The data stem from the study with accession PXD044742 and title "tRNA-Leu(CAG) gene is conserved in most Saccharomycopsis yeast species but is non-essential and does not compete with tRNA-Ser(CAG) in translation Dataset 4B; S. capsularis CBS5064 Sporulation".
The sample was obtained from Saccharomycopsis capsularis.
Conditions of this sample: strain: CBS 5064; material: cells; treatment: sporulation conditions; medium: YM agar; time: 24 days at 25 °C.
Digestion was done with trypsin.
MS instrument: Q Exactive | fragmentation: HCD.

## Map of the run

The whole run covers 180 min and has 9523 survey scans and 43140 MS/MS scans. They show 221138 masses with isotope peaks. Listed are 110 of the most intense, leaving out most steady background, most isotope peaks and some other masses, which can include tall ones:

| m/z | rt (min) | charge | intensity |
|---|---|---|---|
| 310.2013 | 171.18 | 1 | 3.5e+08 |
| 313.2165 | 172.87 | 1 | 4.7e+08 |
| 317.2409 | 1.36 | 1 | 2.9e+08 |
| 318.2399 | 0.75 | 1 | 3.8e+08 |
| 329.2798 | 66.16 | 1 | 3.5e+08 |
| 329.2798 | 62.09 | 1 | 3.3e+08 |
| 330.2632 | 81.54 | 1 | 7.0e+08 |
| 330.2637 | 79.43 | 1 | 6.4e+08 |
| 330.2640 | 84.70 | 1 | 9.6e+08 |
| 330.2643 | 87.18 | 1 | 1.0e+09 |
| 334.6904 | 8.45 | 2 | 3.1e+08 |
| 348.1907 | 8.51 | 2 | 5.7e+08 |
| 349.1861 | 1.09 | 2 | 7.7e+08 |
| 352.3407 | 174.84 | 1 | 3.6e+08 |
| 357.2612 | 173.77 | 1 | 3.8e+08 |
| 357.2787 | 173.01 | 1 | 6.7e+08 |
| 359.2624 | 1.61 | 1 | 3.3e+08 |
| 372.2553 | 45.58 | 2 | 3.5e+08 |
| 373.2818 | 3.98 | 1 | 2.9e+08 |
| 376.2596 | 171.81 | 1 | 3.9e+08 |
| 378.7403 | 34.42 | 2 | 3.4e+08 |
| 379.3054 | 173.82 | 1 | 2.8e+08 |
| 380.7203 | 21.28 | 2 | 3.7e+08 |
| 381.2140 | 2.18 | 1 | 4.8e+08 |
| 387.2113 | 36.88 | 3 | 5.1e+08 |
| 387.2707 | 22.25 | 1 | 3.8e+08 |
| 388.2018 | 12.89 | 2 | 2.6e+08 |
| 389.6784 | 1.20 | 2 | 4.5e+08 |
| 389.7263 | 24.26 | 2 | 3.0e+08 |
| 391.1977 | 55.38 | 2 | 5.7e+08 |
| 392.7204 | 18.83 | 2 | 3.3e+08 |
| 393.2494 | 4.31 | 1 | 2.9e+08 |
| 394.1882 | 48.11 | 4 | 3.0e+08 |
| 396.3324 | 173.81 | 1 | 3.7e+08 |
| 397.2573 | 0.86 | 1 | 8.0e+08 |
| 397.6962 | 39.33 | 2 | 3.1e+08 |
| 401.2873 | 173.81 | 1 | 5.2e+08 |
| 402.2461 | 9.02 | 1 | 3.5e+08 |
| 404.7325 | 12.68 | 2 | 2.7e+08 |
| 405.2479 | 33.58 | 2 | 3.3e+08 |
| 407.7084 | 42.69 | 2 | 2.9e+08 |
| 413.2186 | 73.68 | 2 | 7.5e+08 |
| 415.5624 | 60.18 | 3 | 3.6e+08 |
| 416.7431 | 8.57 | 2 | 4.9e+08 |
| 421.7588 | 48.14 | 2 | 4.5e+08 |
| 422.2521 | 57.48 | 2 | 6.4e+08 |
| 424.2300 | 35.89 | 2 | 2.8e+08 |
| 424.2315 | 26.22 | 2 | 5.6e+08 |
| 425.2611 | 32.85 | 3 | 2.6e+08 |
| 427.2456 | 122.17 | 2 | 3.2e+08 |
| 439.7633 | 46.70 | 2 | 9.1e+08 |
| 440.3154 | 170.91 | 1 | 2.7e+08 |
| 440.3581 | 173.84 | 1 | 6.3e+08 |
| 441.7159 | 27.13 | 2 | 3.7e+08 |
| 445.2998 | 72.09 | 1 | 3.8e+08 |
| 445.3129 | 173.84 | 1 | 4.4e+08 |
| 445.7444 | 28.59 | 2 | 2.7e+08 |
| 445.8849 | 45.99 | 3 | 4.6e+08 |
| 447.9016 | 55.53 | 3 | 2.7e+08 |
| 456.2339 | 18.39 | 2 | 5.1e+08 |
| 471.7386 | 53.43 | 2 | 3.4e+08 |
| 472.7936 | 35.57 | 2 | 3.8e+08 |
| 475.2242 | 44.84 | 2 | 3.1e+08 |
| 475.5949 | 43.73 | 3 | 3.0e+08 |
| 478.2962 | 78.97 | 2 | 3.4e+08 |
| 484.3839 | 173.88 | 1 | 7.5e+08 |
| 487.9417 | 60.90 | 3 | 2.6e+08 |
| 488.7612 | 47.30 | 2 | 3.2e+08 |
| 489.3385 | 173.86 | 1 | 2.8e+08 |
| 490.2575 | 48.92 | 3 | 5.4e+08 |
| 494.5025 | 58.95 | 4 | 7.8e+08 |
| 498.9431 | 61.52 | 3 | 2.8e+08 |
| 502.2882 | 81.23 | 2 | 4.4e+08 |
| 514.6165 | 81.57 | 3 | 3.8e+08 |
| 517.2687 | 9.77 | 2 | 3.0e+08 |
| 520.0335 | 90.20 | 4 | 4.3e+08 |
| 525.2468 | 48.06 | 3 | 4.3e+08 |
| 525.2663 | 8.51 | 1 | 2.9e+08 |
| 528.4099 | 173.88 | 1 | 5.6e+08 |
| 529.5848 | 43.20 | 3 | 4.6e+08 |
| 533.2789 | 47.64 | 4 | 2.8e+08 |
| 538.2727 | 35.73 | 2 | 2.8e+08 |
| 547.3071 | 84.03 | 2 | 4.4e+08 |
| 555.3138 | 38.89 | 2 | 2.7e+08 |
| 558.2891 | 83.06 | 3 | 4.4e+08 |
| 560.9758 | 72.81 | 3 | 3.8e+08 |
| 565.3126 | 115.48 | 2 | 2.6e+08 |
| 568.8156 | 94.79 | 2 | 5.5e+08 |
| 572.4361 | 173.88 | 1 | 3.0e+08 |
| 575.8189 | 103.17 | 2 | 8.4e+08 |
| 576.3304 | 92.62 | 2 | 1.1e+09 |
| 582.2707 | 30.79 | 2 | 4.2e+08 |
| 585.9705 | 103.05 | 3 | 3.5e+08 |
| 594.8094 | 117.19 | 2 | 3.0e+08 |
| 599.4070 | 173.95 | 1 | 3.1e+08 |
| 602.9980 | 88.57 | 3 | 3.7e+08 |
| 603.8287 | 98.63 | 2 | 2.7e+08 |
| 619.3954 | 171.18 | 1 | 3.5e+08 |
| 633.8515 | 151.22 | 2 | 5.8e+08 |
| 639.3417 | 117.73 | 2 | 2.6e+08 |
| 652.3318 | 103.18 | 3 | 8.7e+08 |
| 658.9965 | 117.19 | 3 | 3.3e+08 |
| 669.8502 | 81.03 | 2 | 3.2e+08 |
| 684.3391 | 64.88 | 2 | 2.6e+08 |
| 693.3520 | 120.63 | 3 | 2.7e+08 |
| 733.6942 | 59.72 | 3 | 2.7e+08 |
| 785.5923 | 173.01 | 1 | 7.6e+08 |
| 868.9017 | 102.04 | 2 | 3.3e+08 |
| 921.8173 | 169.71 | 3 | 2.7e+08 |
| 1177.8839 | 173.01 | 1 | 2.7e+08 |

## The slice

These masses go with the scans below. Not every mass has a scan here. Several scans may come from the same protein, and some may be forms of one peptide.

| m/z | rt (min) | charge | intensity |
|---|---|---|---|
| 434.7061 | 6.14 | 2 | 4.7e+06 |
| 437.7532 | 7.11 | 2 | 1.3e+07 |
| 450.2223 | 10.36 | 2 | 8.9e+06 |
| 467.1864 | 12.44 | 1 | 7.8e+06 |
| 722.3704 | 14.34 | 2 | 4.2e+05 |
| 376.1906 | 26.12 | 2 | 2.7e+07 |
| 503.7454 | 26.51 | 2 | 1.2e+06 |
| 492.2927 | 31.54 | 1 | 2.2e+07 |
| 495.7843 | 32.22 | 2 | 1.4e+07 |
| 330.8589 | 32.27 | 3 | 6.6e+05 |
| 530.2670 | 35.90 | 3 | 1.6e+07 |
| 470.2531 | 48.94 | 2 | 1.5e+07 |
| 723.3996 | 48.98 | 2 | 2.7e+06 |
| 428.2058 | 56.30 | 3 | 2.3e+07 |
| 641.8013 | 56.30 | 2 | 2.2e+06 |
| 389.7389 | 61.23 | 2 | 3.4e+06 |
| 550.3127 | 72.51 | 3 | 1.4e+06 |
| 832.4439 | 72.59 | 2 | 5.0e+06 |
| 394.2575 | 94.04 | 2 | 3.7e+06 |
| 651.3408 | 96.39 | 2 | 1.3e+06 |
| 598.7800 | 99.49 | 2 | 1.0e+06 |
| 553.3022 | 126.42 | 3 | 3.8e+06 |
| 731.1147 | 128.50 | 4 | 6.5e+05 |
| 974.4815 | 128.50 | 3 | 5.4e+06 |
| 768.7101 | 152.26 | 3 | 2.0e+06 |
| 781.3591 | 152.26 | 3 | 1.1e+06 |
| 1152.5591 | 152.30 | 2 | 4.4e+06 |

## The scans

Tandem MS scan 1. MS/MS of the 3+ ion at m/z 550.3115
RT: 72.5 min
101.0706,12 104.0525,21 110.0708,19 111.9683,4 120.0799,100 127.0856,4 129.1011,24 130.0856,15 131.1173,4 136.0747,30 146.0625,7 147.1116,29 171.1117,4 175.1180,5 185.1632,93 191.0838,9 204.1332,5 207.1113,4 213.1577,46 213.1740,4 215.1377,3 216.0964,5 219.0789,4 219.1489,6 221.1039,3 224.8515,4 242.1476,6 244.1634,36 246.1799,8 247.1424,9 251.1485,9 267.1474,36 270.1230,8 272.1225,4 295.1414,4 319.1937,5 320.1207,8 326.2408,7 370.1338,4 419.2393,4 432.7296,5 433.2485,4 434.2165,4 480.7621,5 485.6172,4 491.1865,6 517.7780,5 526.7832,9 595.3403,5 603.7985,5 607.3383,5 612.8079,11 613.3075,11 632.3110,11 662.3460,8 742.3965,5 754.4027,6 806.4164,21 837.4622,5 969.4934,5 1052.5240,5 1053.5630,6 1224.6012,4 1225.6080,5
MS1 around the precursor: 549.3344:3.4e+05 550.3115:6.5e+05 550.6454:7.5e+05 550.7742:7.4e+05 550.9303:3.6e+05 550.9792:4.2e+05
Candidate: LVLVGDGGTGK[Carbamidomethyl]TTFVK
ID confidence: 75%
Runners-up: none of these, 25%
Assignments: imm(F) 120.0799, y1-H2O+ 129.1011, y1-NH3+ 130.0856, y1+ 147.1116, a2+ 185.1632, b2+ 213.1577, int GGT 216.0964, int FV-CO 219.1489, y2+ 246.1799, int FV 247.1424, int VGD 272.1225, b3+ 326.2408, y7++ 419.2393, y10-H2O++ 517.7780, y10++ 526.7832, y5+ 595.3403, y12-H2O++ 603.7985, y12++ 612.8079, y12++ M+1 613.3075, y13++ 662.3460, y7+ 837.4622, y12+ 1224.6012, y12+ M+1 1225.6080

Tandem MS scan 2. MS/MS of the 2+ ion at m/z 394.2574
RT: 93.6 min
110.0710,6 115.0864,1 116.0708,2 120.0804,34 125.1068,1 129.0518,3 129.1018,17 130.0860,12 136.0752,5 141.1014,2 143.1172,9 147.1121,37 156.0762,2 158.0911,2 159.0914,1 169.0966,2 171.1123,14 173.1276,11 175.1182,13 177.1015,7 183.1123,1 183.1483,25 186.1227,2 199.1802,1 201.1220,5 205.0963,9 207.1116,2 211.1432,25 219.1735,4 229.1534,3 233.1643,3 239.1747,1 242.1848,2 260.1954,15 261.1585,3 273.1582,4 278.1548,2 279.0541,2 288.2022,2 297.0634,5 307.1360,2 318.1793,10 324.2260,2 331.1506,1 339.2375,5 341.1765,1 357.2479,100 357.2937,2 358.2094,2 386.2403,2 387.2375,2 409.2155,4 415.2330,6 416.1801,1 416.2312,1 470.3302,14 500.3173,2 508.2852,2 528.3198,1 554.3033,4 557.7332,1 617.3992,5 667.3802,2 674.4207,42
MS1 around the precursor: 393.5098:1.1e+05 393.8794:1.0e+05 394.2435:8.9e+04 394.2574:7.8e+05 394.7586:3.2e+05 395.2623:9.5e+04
Candidate: IGFLPLK
ID confidence: 99%
Runners-up: none found
Assignments: imm(F) 120.0804, y1-H2O+ 129.1018, y1-NH3+ 130.0860, a2+ 143.1172, y1+ 147.1121, b2+ 171.1123, int GF-CO 177.1015, int LP-CO 183.1483, int GF 205.0963, int LP 211.1432, int FL-CO 233.1643, y2-H2O+ 242.1848, y2+ 260.1954, int FL 261.1585, b3+ 318.1793, int LPL 324.2260, y3-H2O+ 339.2375, y3+ 357.2479, int FLP 358.2094, int GFLP 415.2330, y4+ 470.3302, a5+ 500.3173, b5+ 528.3198, y5+ 617.3992, y6+ 674.4207

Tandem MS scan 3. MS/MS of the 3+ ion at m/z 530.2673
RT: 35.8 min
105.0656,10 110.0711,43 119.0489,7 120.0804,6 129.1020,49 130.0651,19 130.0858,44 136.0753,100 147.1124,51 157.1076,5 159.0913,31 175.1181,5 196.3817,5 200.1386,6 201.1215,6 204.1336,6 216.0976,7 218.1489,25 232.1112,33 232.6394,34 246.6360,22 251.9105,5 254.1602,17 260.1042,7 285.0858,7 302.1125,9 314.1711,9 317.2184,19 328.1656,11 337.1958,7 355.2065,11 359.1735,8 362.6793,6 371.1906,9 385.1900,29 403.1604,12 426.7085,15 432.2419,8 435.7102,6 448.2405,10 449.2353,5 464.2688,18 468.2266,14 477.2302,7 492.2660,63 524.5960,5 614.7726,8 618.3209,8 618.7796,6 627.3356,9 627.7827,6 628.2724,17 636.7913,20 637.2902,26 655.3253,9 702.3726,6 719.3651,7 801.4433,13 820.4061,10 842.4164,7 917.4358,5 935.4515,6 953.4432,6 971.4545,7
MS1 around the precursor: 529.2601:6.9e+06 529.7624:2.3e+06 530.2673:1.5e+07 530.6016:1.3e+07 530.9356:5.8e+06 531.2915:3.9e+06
Candidate: unassigned

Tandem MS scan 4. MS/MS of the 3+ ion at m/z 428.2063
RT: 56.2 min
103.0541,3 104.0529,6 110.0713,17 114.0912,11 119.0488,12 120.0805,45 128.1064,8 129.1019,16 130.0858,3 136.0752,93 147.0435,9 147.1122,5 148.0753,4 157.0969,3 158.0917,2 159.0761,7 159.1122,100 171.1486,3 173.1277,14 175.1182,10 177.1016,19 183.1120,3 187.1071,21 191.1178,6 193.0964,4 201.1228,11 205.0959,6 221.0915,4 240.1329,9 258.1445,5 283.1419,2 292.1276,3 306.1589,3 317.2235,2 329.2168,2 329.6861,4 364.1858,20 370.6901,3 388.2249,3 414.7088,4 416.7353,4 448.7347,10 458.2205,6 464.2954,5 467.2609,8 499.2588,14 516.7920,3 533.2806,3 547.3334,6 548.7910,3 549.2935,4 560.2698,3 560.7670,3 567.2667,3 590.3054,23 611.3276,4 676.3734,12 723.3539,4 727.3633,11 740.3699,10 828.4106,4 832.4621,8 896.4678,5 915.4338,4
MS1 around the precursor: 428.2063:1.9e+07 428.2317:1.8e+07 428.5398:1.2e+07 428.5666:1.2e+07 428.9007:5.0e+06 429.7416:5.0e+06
Candidate: YGFSTHGNLMR
ID confidence: 99%
Runners-up: none found
Assignments: imm(M) 104.0529, imm(H) 110.0713, imm(F) 120.0805, imm(Y) 136.0752, y1-NH3+ 158.0917, y1+ 175.1182, a2+ 193.0964, b2+ 221.0915, int GFS 292.1276, y2+ 306.1589, y6++ 364.1858, y7++ 414.7088, y8++ 458.2205, y4+ 533.2806, y10++ 560.2698, y10++ M+1 560.7670, y5+ 590.3054, y6+ 727.3633, y7+ 828.4106, y8+ 915.4338

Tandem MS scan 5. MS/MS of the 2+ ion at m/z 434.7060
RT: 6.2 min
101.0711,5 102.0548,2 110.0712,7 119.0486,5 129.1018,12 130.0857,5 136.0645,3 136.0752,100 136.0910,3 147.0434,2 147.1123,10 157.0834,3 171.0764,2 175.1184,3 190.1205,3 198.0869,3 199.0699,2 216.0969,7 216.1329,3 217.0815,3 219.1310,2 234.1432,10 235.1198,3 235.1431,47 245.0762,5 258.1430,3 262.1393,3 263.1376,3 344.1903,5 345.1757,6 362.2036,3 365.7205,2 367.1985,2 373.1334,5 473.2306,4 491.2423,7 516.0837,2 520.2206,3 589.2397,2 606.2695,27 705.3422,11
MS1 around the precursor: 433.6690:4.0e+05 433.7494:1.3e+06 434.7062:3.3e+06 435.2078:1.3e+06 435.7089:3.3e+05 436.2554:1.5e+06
Candidate: YVDEQSK
ID confidence: 95%
Runners-up: none found
Assignments: imm(Q) 101.0711, imm(E) 102.0548, y1-H2O+ 129.1018, y1-NH3+ 130.0857, imm(Y) 136.0752, y1+ 147.1123, int QS-H2O 198.0869, int QS 216.0969, y2-H2O+ 216.1329, int DE-CO 217.0815, y2+ 234.1432, a2+ 235.1431, int DE 245.0762, b2+ 263.1376, y3-H2O+ 344.1903, y3-NH3+ 345.1757, y3+ 362.2036, int DEQ 373.1334, y4-H2O+ 473.2306, y4+ 491.2423, y5-NH3+ 589.2397, y5+ 606.2695, y6+ 705.3422

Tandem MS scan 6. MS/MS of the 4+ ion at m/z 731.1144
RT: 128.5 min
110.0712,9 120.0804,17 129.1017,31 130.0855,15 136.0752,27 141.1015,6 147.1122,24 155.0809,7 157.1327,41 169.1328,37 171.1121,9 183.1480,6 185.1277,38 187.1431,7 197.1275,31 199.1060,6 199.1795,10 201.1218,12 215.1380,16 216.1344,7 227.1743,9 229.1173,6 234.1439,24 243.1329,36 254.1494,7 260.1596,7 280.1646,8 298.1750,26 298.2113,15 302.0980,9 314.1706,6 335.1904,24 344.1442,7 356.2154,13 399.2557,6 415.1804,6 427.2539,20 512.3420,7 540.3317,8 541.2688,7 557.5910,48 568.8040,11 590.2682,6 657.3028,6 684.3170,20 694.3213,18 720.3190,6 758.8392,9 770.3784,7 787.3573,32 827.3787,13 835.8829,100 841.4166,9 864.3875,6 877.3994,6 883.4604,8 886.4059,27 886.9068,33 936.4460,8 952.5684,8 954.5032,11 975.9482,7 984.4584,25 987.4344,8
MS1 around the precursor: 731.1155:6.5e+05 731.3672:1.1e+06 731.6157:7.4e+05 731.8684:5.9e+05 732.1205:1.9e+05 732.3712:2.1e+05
Candidate: ALLELLDDAPVTPGETRPAYDGYETSK
ID confidence: 99%
Runners-up: none found
Assignments: y1-H2O+ 129.1017, y1-NH3+ 130.0855, imm(Y) 136.0752, y1+ 147.1122, int PG 155.0809, a2+ 157.1327, int PV-CO 169.1328, int TP-CO 171.1121, b2+ 185.1277, int PV 197.1275, int TP 199.1060, int LL-CO 199.1795, int VT 201.1218, int LE-CO 215.1380, y2-H2O+ 216.1344, int LL 227.1743, int LD 229.1173, y2+ 234.1439, int LE 243.1329, int PVT-H2O 280.1646, int PVT 298.1750, b3+ 298.2113, int DDA 302.0980, y3+ 335.1904, int LDD 344.1442, int LLE 356.2154, a4+ 399.2557, int LDDA 415.1804, b4+ 427.2539, a5+ 512.3420, b5+ 540.3317, int PGETR 541.2688, y15+++ 557.5910, y6+ 684.3170, y12++ 694.3213, y13++ 758.8392, y14++ 787.3573, y15++ 835.8829, y16-H2O++ 877.3994, y16++ 886.4059, y16++ M+1 886.9068, b9+ 954.5032, y18-NH3++ 975.9482, y18++ 984.4584

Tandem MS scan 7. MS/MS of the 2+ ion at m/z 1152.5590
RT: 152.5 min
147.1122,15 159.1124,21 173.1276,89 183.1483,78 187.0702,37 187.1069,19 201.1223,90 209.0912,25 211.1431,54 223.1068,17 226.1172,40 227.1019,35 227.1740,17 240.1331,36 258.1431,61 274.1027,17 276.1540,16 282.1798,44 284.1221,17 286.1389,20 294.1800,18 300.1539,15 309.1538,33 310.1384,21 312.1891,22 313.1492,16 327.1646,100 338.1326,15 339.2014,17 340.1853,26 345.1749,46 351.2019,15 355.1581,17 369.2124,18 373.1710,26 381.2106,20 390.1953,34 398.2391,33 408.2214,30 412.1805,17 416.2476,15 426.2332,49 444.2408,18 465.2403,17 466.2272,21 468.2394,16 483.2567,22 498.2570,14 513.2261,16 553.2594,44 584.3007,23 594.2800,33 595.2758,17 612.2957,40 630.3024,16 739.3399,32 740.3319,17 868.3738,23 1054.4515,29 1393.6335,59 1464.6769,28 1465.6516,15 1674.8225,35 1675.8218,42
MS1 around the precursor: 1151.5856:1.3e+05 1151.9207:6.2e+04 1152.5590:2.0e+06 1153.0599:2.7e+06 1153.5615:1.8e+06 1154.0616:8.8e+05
Candidate: SLGSVGEPIAPEIWEWYNEK
ID confidence: 99%
Runners-up: none found
Assignments: y1+ 147.1122, int SV-CO 159.1124, a2+ 173.1276, int PI-CO 183.1483, int GE 187.0702, int SV 187.1069, b2+ 201.1223, int EP-H2O 209.0912, int PI 211.1431, int EP 227.1019, b3-H2O+ 240.1331, b3+ 258.1431, y2+ 276.1540, int PIA 282.1798, int GEP 284.1221, int VGE 286.1389, b4-H2O+ 327.1646, int EPI 340.1853, b4+ 345.1749, y3-NH3+ 373.1710, y3+ 390.1953, a5+ 416.2476, b5-H2O+ 426.2332, b5+ 444.2408, b6-H2O+ 483.2567, y4+ 553.2594, b7-H2O+ 612.2957, b7+ 630.3024, y5+ 739.3399, y6+ 868.3738, y7+ 1054.4515, y10+ 1393.6335, y11+ 1464.6769, y13+ 1674.8225, y13+ M+1 1675.8218

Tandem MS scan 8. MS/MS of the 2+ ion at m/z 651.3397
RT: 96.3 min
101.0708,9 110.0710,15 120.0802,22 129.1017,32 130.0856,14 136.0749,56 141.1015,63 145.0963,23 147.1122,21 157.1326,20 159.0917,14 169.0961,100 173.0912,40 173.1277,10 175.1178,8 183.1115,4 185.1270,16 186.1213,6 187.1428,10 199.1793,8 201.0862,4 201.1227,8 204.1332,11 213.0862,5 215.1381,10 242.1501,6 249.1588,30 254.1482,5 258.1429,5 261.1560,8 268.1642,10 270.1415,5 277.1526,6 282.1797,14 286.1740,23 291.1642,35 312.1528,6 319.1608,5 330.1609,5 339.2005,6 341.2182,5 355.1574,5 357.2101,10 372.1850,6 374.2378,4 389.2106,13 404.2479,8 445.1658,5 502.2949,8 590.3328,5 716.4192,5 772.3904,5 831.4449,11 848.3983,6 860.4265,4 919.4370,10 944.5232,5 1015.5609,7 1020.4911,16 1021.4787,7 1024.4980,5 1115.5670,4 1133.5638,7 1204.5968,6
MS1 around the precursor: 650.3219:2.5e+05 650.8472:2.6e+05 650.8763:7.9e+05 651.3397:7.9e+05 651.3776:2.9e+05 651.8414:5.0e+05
Candidate: PALTTEEWVAGK
ID confidence: 99%
Runners-up: none found
Assignments: y1-H2O+ 129.1017, y1-NH3+ 130.0856, a2+ 141.1015, y1+ 147.1122, imm(W) 159.0917, b2+ 169.0961, y2-H2O+ 186.1213, y2+ 204.1332, y3-NH3+ 258.1429, int ALT-H2O 268.1642, b3+ 282.1797, int ALT 286.1740, y4-NH3+ 357.2101, y4+ 374.2378, int EEW 445.1658, y8+ 919.4370, y9+ 1020.4911, y10-H2O+ 1115.5670, y10+ 1133.5638

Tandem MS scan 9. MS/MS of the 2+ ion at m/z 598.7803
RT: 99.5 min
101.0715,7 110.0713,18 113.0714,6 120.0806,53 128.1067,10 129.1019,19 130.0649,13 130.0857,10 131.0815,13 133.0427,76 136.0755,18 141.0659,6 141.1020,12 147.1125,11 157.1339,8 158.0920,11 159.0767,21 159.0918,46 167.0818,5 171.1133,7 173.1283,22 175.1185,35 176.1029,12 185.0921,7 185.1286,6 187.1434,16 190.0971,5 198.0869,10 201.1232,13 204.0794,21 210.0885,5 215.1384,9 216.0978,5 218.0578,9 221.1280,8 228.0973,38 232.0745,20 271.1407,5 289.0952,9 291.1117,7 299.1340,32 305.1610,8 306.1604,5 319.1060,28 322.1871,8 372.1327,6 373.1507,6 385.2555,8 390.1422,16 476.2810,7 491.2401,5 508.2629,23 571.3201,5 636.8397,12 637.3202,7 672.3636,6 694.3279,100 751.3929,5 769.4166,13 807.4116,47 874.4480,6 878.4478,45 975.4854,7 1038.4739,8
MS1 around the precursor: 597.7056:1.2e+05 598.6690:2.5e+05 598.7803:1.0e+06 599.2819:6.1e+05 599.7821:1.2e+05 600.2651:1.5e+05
Candidate: TGC[Carbamidomethyl]AIGEWFR
ID confidence: 99%
Runners-up: none found
Assignments: imm(F) 120.0806, a2+ 131.0815, imm(C(cam)) 133.0427, b2-H2O+ 141.0659, int AI-CO 157.1339, y1-NH3+ 158.0920, b2+ 159.0767, imm(W) 159.0918, int IG 171.1133, y1+ 175.1185, int AI 185.1286, int C[Carbamidomethyl]A-CO 204.0794, int GC[Carbamidomethyl] 218.0578, int C[Carbamidomethyl]A 232.0745, int GC[Carbamidomethyl]A 289.0952, a3+ 291.1117, y2-NH3+ 305.1610, b3+ 319.1060, y2+ 322.1871, b4-H2O+ 372.1327, int GEW 373.1507, b4+ 390.1422, y3-NH3+ 491.2401, y3+ 508.2629, y5+ 694.3279, y6+ 807.4116, y7+ 878.4478, y8+ 1038.4739

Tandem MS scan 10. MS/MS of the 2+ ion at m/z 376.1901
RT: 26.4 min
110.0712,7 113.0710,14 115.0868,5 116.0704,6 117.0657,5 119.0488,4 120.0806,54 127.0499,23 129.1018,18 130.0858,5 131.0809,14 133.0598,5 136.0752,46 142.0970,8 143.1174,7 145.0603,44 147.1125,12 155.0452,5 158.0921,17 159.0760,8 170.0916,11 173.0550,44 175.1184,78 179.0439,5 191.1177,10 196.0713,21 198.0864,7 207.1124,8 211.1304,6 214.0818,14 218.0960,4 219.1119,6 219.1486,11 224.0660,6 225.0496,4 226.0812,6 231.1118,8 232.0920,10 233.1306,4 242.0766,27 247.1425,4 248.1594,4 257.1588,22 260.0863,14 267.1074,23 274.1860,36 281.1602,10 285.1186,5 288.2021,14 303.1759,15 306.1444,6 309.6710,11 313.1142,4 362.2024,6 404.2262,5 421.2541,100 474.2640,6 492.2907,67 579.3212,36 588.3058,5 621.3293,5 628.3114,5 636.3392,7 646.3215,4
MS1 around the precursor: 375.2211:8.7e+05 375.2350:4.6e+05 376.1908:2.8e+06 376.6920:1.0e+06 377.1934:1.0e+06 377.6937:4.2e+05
Candidate: DGSAFVR
ID confidence: 99%
Runners-up: none found
Assignments: imm(F) 120.0806, int SA-CO 131.0809, a2+ 145.0603, b2-H2O+ 155.0452, y1-NH3+ 158.0921, int SA 159.0760, b2+ 173.0550, y1+ 175.1184, int AF-CO 191.1177, int AF 219.1119, int FV-CO 219.1486, a3+ 232.0920, b3-H2O+ 242.0766, int FV 247.1425, y2-NH3+ 257.1588, b3+ 260.0863, y2+ 274.1860, y5-H2O++ 281.1602, int SAF 306.1444, y6-H2O++ 309.6710, b4-H2O+ 313.1142, y3-NH3+ 404.2262, y3+ 421.2541, y4+ 492.2907, y5+ 579.3212, y6+ 636.3392

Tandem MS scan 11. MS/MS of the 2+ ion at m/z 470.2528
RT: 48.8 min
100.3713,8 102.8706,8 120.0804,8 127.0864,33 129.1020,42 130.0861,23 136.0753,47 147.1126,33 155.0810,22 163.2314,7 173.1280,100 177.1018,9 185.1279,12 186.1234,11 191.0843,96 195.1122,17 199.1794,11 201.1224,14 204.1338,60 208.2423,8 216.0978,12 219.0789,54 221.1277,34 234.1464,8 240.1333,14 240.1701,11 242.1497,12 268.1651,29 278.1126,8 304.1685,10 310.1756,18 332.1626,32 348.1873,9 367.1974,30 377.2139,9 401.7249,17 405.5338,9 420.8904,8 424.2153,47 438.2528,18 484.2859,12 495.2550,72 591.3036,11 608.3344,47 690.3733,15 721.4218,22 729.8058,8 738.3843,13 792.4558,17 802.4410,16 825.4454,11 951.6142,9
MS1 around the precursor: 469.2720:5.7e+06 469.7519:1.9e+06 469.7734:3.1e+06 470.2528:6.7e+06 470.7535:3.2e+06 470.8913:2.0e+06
Candidate: M[Oxidation]ALIAGYGK
ID confidence: 99%
Runners-up: none found
Assignments: y1-H2O+ 129.1020, y1-NH3+ 130.0861, imm(Y) 136.0753, y1+ 147.1126, b2-CH4SO+ 155.0810, int AL 185.1279, y2-H2O+ 186.1234, a2+ 191.0843, y2+ 204.1338, b2+ 219.0789, int IAG 242.1497, b3-CH4SO+ 268.1651, int GYG 278.1126, a3+ 304.1685, b3+ 332.1626, y3+ 367.1974, y4+ 424.2153, prec-CH4SO++ 438.2528, y5+ 495.2550, y6+ 608.3344, y7+ 721.4218, y8+ 792.4558

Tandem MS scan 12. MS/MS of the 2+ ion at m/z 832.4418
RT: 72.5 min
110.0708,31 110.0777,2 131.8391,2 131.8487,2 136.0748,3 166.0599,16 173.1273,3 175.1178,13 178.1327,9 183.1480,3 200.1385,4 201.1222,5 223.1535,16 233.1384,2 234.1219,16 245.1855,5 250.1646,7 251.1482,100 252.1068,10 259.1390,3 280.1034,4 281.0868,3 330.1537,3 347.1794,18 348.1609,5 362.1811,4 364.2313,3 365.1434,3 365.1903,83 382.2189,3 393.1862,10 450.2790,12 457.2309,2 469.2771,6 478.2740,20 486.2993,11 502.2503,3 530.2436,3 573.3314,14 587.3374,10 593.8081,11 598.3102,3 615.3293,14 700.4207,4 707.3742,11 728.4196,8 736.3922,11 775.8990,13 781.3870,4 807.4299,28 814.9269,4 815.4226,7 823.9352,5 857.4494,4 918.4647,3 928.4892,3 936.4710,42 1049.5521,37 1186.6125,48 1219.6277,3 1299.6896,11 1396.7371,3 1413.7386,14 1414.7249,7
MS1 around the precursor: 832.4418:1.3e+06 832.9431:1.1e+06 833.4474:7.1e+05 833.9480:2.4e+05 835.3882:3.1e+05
Candidate: unknown

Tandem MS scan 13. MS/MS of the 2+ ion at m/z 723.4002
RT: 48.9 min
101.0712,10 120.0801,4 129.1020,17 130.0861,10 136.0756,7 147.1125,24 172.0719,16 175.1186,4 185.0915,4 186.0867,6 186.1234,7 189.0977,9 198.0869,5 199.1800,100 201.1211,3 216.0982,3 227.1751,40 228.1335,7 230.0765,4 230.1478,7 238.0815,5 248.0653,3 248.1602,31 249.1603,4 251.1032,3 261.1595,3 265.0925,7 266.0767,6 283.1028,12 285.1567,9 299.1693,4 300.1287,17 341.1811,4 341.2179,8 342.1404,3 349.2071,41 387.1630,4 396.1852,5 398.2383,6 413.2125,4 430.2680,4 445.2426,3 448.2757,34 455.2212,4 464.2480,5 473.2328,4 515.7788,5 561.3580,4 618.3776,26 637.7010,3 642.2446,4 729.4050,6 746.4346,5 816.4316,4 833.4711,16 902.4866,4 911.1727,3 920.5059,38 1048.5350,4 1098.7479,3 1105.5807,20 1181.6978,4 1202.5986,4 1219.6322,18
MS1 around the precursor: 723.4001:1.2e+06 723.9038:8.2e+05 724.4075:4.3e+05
Candidate: LLNGQSSQGIVTTK
ID confidence: 99%
Runners-up: none found
Assignments: imm(Q) 101.0712, y1-H2O+ 129.1020, y1-NH3+ 130.0861, y1+ 147.1125, int NG 172.0719, int GQ 186.0867, int QS-H2O 198.0869, a2+ 199.1800, int VT 201.1211, int QS 216.0982, b2+ 227.1751, int LN 228.1335, y2-H2O+ 230.1478, y2+ 248.1602, int LNG 285.1567, int QGI 299.1693, int NGQ 300.1287, b3+ 341.2179, y3+ 349.2071, int NGQS 387.1630, b4+ 398.2383, int LNGQ 413.2125, y4-H2O+ 430.2680, y4+ 448.2757, y10-H2O++ 515.7788, y5+ 561.3580, y6+ 618.3776, y7-NH3+ 729.4050, y7+ 746.4346, y8+ 833.4711, y9-H2O+ 902.4866, y9+ 920.5059, y11+ 1105.5807, y12-NH3+ 1202.5986, y12+ 1219.6322

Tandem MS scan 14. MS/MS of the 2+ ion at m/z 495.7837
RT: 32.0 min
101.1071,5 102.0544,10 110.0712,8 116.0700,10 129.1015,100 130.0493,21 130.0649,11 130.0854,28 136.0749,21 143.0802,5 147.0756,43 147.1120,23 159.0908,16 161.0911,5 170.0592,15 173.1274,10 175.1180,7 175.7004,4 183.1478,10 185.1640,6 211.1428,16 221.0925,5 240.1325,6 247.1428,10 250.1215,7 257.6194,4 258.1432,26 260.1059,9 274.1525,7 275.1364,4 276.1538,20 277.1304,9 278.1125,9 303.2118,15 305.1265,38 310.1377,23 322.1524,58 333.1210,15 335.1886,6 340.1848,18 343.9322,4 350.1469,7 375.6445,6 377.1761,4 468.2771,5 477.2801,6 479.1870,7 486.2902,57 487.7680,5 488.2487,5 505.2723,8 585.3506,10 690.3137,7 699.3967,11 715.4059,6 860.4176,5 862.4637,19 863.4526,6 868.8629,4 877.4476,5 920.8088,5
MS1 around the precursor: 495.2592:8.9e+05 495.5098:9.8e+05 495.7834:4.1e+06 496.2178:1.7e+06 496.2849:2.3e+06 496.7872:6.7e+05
Candidate: KYNVPIEK
ID confidence: 99%
Runners-up: none found
Assignments: a1+ 101.1071, imm(E) 102.0544, y1-H2O+ 129.1015, y1-NH3+ 130.0854, imm(Y) 136.0749, y1+ 147.1120, y2-H2O+ 258.1432, b2-H2O+ 274.1525, b2-NH3+ 275.1364, y2+ 276.1538, int PIE 340.1848, int YNV 377.1761, y4-H2O+ 468.2771, a4+ 477.2801, y4+ 486.2902, b4-NH3+ 488.2487, b4+ 505.2723, y5+ 585.3506, y6+ 699.3967, b6+ 715.4059, y7+ 862.4637

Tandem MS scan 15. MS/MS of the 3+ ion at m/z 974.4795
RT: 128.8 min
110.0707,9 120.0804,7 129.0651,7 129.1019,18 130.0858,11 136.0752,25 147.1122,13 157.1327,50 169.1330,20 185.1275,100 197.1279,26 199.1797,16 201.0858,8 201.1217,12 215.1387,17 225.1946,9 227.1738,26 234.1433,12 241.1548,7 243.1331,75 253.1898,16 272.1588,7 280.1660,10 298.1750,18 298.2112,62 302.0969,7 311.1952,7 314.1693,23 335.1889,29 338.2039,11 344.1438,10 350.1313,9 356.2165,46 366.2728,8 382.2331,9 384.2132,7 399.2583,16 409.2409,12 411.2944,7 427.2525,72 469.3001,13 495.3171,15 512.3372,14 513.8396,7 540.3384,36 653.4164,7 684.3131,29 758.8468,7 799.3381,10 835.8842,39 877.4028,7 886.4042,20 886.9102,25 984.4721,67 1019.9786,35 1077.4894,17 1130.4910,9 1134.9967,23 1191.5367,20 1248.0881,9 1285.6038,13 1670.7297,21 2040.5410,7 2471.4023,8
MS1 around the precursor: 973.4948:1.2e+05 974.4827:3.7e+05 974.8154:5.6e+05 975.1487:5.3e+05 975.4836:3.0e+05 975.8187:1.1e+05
The same neutral mass as scan 6, at another charge and at about the same time. Recurring here: that scan's y1+, y2+, y3+, y6+, y13++, y15++, y16++ and y18++.
Candidate: ALLELLDDAPVTPGETRPAYDGYETSK
ID confidence: 99%
Runners-up: none found
Assignments: y1-H2O+ 129.1019, y1-NH3+ 130.0858, imm(Y) 136.0752, y1+ 147.1122, a2+ 157.1327, int PV-CO 169.1330, b2+ 185.1275, int PV 197.1279, int LL-CO 199.1797, int VT 201.1217, int LE-CO 215.1387, int LL 227.1738, y2+ 234.1433, int LE 243.1331, int PVT-H2O 280.1660, int PVT 298.1750, b3+ 298.2112, int DDA 302.0969, y3+ 335.1889, int LLE-H2O 338.2039, int LDD 344.1438, int AYD 350.1313, int LLE 356.2165, a4+ 399.2583, b4-H2O+ 409.2409, b4+ 427.2525, int LLEL 469.3001, a5+ 512.3372, b5+ 540.3384, b6+ 653.4164, y6+ 684.3131, y13++ 758.8468, y7+ 799.3381, y15++ 835.8842, y16-H2O++ 877.4028, y16++ 886.4042, y16++ M+1 886.9102, y18++ 984.4721, y19++ 1019.9786, y20++ 1077.4894, y10+ 1130.4910, y21++ 1134.9967, y22++ 1191.5367, y23++ 1248.0881, b24-NH3++ 1285.6038, y15+ 1670.7297

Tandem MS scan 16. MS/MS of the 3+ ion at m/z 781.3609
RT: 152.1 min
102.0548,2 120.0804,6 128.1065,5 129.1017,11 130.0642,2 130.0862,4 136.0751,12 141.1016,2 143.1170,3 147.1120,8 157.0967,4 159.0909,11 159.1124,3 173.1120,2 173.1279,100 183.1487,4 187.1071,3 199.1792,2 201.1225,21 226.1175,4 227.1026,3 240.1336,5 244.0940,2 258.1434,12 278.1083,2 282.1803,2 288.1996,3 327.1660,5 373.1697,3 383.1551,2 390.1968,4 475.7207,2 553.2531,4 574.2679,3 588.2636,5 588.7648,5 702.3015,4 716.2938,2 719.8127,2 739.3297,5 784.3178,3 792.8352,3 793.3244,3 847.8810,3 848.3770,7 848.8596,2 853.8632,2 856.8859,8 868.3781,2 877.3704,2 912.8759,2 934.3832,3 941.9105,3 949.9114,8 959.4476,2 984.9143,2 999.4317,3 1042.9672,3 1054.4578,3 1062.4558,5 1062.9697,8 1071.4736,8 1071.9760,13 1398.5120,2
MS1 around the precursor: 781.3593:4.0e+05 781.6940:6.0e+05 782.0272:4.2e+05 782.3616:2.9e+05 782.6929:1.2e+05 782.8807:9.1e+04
Against scan 7, this peptide measures about 37.96 Da heavier. The peaks in common include that scan's b2+, b3+, y1+, y3+, y4+, y5+, y6+ and y7+.
Candidate: SLGSVGEPIAPEIWEWYNEK + a calcium ion in place of two protons (+37.947 Da) (site open)
ID confidence: 90%
Runners-up: none found
Assignments: imm(E) 102.0548, y1-H2O+ 129.1017, y1-NH3+ 130.0862, imm(Y) 136.0751, y1+ 147.1120, int VG 157.0967, imm(W) 159.0909, int SV-CO 159.1124, a2+ 173.1279, int SV 187.1071, b2+ 201.1225, int EP 227.1026, b3-H2O+ 240.1336, b3+ 258.1434, int PIA 282.1803, b4-H2O+ 327.1660, y3-NH3+ 373.1697, y3+ 390.1968, y4+ 553.2531, y10++ 716.2938, y5+ 739.3297, y13-H2O++ 847.8810, y13++ 856.8859, y6+ 868.3781, y15++ 949.9114, y17++ 1042.9672, y7+ 1054.4578, y18++ 1071.4736, y18++ M+1 1071.9760

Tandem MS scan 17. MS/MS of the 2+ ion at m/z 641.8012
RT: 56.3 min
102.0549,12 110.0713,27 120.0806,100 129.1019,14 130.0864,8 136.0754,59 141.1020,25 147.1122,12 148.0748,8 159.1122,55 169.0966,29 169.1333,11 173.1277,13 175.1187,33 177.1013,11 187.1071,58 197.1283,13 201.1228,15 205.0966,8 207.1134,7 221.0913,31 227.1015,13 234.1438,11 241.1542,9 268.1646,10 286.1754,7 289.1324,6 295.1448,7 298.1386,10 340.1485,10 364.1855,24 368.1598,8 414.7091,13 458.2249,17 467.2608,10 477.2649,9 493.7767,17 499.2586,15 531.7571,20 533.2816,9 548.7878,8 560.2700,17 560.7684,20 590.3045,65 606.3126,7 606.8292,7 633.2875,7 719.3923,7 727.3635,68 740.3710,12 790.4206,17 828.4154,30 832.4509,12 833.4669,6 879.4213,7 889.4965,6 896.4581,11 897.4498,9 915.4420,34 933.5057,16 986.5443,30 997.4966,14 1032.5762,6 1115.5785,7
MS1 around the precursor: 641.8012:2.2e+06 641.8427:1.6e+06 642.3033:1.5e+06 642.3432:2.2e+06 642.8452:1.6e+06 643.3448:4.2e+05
The same neutral mass as scan 4, in a different charge state and at about the same time. Shared peaks include scan 4's y5+, y6+, y6++, y7+, y7++, y8+, y8++ and y10++.
Candidate: YGFSTHGNLMR
ID confidence: 99%
Runners-up: none found
Assignments: imm(H) 110.0713, imm(F) 120.0806, imm(Y) 136.0754, y1+ 175.1187, int GF-CO 177.1013, int GF 205.0966, b2+ 221.0913, y2-NH3+ 289.1324, y6++ 364.1855, b3+ 368.1598, y7++ 414.7091, y8++ 458.2249, y9++ 531.7571, y4+ 533.2816, y10++ 560.2700, y10++ M+1 560.7684, y5+ 590.3045, prec-NH3++ 633.2875, y6+ 727.3635, y7+ 828.4154, y8+ 915.4420

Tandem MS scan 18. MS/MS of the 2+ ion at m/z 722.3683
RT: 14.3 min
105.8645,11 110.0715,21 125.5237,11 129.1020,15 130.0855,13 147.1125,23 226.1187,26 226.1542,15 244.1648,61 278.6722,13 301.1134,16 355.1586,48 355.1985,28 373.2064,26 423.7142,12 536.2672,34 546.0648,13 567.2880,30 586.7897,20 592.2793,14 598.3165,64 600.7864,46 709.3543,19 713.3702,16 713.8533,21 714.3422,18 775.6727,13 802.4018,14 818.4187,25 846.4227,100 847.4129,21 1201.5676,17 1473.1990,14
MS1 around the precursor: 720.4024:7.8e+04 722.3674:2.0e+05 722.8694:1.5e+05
Candidate: unknown

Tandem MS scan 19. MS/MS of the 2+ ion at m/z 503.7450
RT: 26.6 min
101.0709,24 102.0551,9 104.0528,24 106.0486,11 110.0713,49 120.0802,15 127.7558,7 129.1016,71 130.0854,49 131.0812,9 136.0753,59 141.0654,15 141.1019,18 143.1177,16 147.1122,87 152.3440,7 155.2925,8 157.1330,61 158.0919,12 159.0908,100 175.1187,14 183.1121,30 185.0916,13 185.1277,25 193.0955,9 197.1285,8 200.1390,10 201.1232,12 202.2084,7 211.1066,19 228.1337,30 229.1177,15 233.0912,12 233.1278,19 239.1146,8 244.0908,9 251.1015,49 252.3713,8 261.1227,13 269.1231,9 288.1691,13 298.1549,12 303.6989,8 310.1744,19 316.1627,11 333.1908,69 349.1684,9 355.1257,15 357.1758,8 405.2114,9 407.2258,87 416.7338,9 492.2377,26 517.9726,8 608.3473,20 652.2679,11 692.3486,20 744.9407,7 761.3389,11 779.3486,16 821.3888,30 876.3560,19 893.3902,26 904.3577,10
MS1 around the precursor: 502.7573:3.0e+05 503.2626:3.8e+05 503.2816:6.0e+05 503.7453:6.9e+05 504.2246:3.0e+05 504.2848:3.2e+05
Candidate: LNEQDPYK
ID confidence: 98%
Runners-up: none found
Assignments: imm(Q) 101.0709, imm(E) 102.0551, y1-H2O+ 129.1016, y1-NH3+ 130.0854, imm(Y) 136.0753, y1+ 147.1122, a2+ 200.1390, b2-NH3+ 211.1066, b2+ 228.1337, y2+ 310.1744, b3+ 357.1758, y3+ 407.2258, y6-H2O+ 761.3389, y6+ 779.3486, y7-NH3+ 876.3560, y7+ 893.3902

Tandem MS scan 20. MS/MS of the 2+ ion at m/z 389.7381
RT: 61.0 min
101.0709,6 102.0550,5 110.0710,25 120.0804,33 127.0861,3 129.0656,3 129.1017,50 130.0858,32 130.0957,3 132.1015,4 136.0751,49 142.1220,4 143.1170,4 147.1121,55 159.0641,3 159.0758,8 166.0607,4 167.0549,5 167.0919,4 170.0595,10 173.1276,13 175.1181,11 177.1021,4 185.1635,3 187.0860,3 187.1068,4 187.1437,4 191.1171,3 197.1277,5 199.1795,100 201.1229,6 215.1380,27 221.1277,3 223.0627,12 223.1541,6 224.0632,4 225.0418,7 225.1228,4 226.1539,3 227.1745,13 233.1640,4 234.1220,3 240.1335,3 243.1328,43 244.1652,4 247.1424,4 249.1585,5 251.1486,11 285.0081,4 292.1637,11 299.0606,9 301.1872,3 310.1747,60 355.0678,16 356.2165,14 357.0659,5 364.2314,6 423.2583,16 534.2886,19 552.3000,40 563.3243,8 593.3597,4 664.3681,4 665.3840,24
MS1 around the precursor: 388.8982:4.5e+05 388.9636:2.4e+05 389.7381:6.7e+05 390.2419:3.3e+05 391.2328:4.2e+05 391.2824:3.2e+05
Candidate: no reliable match

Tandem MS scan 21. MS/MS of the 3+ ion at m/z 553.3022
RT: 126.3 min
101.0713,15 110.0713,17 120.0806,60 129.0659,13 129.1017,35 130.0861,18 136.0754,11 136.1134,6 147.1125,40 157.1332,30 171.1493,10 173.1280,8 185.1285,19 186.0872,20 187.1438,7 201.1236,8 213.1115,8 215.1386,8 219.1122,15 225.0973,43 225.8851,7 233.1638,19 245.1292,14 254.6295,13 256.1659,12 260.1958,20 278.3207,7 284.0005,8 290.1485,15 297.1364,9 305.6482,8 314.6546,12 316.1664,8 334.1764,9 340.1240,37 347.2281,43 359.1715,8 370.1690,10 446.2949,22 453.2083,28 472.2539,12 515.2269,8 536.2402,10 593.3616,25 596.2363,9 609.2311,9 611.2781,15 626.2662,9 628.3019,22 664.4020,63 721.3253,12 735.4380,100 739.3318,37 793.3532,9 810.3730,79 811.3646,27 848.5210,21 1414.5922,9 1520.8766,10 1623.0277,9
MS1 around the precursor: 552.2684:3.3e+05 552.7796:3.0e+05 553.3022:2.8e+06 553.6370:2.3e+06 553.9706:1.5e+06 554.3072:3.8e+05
Candidate: SHDLTGQAIASFVALK
ID confidence: 99%
Runners-up: none found
Assignments: imm(Q) 101.0713, imm(H) 110.0713, imm(F) 120.0806, y1-H2O+ 129.1017, y1-NH3+ 130.0861, y1+ 147.1125, int AI-CO 157.1332, int AI 185.1285, int GQ 186.0872, int LT-CO 187.1438, int LT 215.1386, b2+ 225.0973, int AIA 256.1659, y2+ 260.1958, b6-H2O++ 297.1364, int SFV-H2O 316.1664, int SFV 334.1764, b3+ 340.1240, b7++ 370.1690, b4+ 453.2083, b5-H2O+ 536.2402, b6+ 611.2781, y6+ 664.4020, b7-H2O+ 721.3253, y7+ 735.4380, b7+ 739.3318, b8+ 810.3730, y8+ 848.5210

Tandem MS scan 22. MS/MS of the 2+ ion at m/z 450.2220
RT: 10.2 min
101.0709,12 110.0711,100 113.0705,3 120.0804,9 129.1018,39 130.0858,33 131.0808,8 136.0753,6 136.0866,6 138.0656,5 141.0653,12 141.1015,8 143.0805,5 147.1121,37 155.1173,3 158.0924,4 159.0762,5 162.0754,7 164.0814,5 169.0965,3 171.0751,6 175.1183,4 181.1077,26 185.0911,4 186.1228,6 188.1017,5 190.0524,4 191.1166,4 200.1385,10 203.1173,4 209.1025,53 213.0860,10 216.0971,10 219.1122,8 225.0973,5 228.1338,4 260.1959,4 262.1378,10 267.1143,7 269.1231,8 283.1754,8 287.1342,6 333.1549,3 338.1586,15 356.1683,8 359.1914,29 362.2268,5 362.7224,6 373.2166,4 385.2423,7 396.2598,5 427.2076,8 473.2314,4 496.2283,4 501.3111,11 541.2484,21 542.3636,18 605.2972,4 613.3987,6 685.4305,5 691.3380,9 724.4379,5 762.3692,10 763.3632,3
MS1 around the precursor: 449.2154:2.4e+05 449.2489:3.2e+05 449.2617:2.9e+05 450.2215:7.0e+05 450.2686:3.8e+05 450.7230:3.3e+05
Candidate: HAFANPDK
ID confidence: 99%
Runners-up: none found
Assignments: imm(H) 110.0711, imm(F) 120.0804, y1-H2O+ 129.1018, y1-NH3+ 130.0858, y1+ 147.1121, a2+ 181.1077, int PD-CO 185.0911, int AF-CO 191.1166, b2+ 209.1025, int PD 213.0860, int AF 219.1122, y2+ 262.1378, int FAN 333.1549, b3-H2O+ 338.1586, b3+ 356.1683, y3+ 359.1914, b4+ 427.2076, y4+ 473.2314, b5+ 541.2484, y6+ 691.3380, y7+ 762.3692

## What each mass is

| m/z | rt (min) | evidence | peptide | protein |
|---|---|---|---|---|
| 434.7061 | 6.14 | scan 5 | YVDEQSK | Ribosomal 40S subunit protein S16B (A0AAV5QEW7) |
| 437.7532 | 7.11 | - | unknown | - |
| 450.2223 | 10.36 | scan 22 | HAFANPDK | Acetyl-coenzyme A synthetase (A0AAV5QWG8) |
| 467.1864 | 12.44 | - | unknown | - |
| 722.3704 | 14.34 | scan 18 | unknown | - |
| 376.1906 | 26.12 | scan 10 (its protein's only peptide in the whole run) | DGSAFVR | Translocon subunit (A0AAV5QPX5) (rests on one peptide) |
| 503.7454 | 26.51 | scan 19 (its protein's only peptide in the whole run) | LNEQDPYK | DRBM domain-containing protein (A0AAV5QT96) (rests on one peptide) |
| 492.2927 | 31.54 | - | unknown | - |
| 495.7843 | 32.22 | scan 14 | KYNVPIEK | DNA topoisomerase I (A0AAV5QIL9) |
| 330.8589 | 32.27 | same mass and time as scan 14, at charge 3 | KYNVPIEK | DNA topoisomerase I (A0AAV5QIL9) |
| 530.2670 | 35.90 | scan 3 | unknown | - |
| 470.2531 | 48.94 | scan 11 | M[Oxidation]ALIAGYGK | Lipid-binding protein (A0AAV5QI27) |
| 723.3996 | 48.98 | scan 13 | LLNGQSSQGIVTTK | Glycerol-3-phosphate dehydrogenase [NAD(+)] (A0AAV5QKB5) |
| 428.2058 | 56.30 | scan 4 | YGFSTHGNLMR | Alpha-mannosidase (A0AAV5QSU6) |
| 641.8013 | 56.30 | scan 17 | YGFSTHGNLMR | Alpha-mannosidase (A0AAV5QSU6) |
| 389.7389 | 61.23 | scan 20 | unknown | - |
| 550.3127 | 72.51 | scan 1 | LVLVGDGGTGK[Carbamidomethyl]TTFVK (uncertain) | GTP-binding nuclear protein (A0AAV5QEN7), if the peptide is right |
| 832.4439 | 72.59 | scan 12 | unknown | - |
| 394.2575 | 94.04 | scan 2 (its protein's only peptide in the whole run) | IGFLPLK | Alpha-1,6-mannosyltransferase (A0AAV5QX60) (rests on one peptide) |
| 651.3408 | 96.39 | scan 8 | PALTTEEWVAGK | Coronin (A0AAV5QPL8) |
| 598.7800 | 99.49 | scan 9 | TGC[Carbamidomethyl]AIGEWFR | ATP synthase subunit alpha (A0AAV5QDC8) |
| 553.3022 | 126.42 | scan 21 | SHDLTGQAIASFVALK | Acetyl-coenzyme A synthetase (A0AAV5QWG8) |
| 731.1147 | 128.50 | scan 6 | ALLELLDDAPVTPGETRPAYDGYETSK | Lipid-binding protein (A0AAV5QI27) |
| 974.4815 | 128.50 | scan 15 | ALLELLDDAPVTPGETRPAYDGYETSK | Lipid-binding protein (A0AAV5QI27) |
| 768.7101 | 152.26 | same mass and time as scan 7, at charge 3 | SLGSVGEPIAPEIWEWYNEK | Acetyl-coenzyme A synthetase (A0AAV5QWG8) |
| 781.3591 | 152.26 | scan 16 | SLGSVGEPIAPEIWEWYNEK and a calcium ion in place of two protons (+37.947 Da), position not fixed by the fragments | Acetyl-coenzyme A synthetase (A0AAV5QWG8) |
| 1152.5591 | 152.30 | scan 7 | SLGSVGEPIAPEIWEWYNEK | Acetyl-coenzyme A synthetase (A0AAV5QWG8) |

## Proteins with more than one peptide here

- Scans 6, 11 and 15: 2 peptides of Lipid-binding protein (DASC09_013650, A0AAV5QI27, Saccharomycopsis crataegensis). These scans cover residues 213-248 of its 327 residues.
- Scans 7, 16, 21 and 22: 3 peptides of Acetyl-coenzyme A synthetase (DASC09_062050, A0AAV5QWG8, Saccharomycopsis crataegensis). These scans cover residues 97-104, 394-413 and 565-580 of its 667 residues.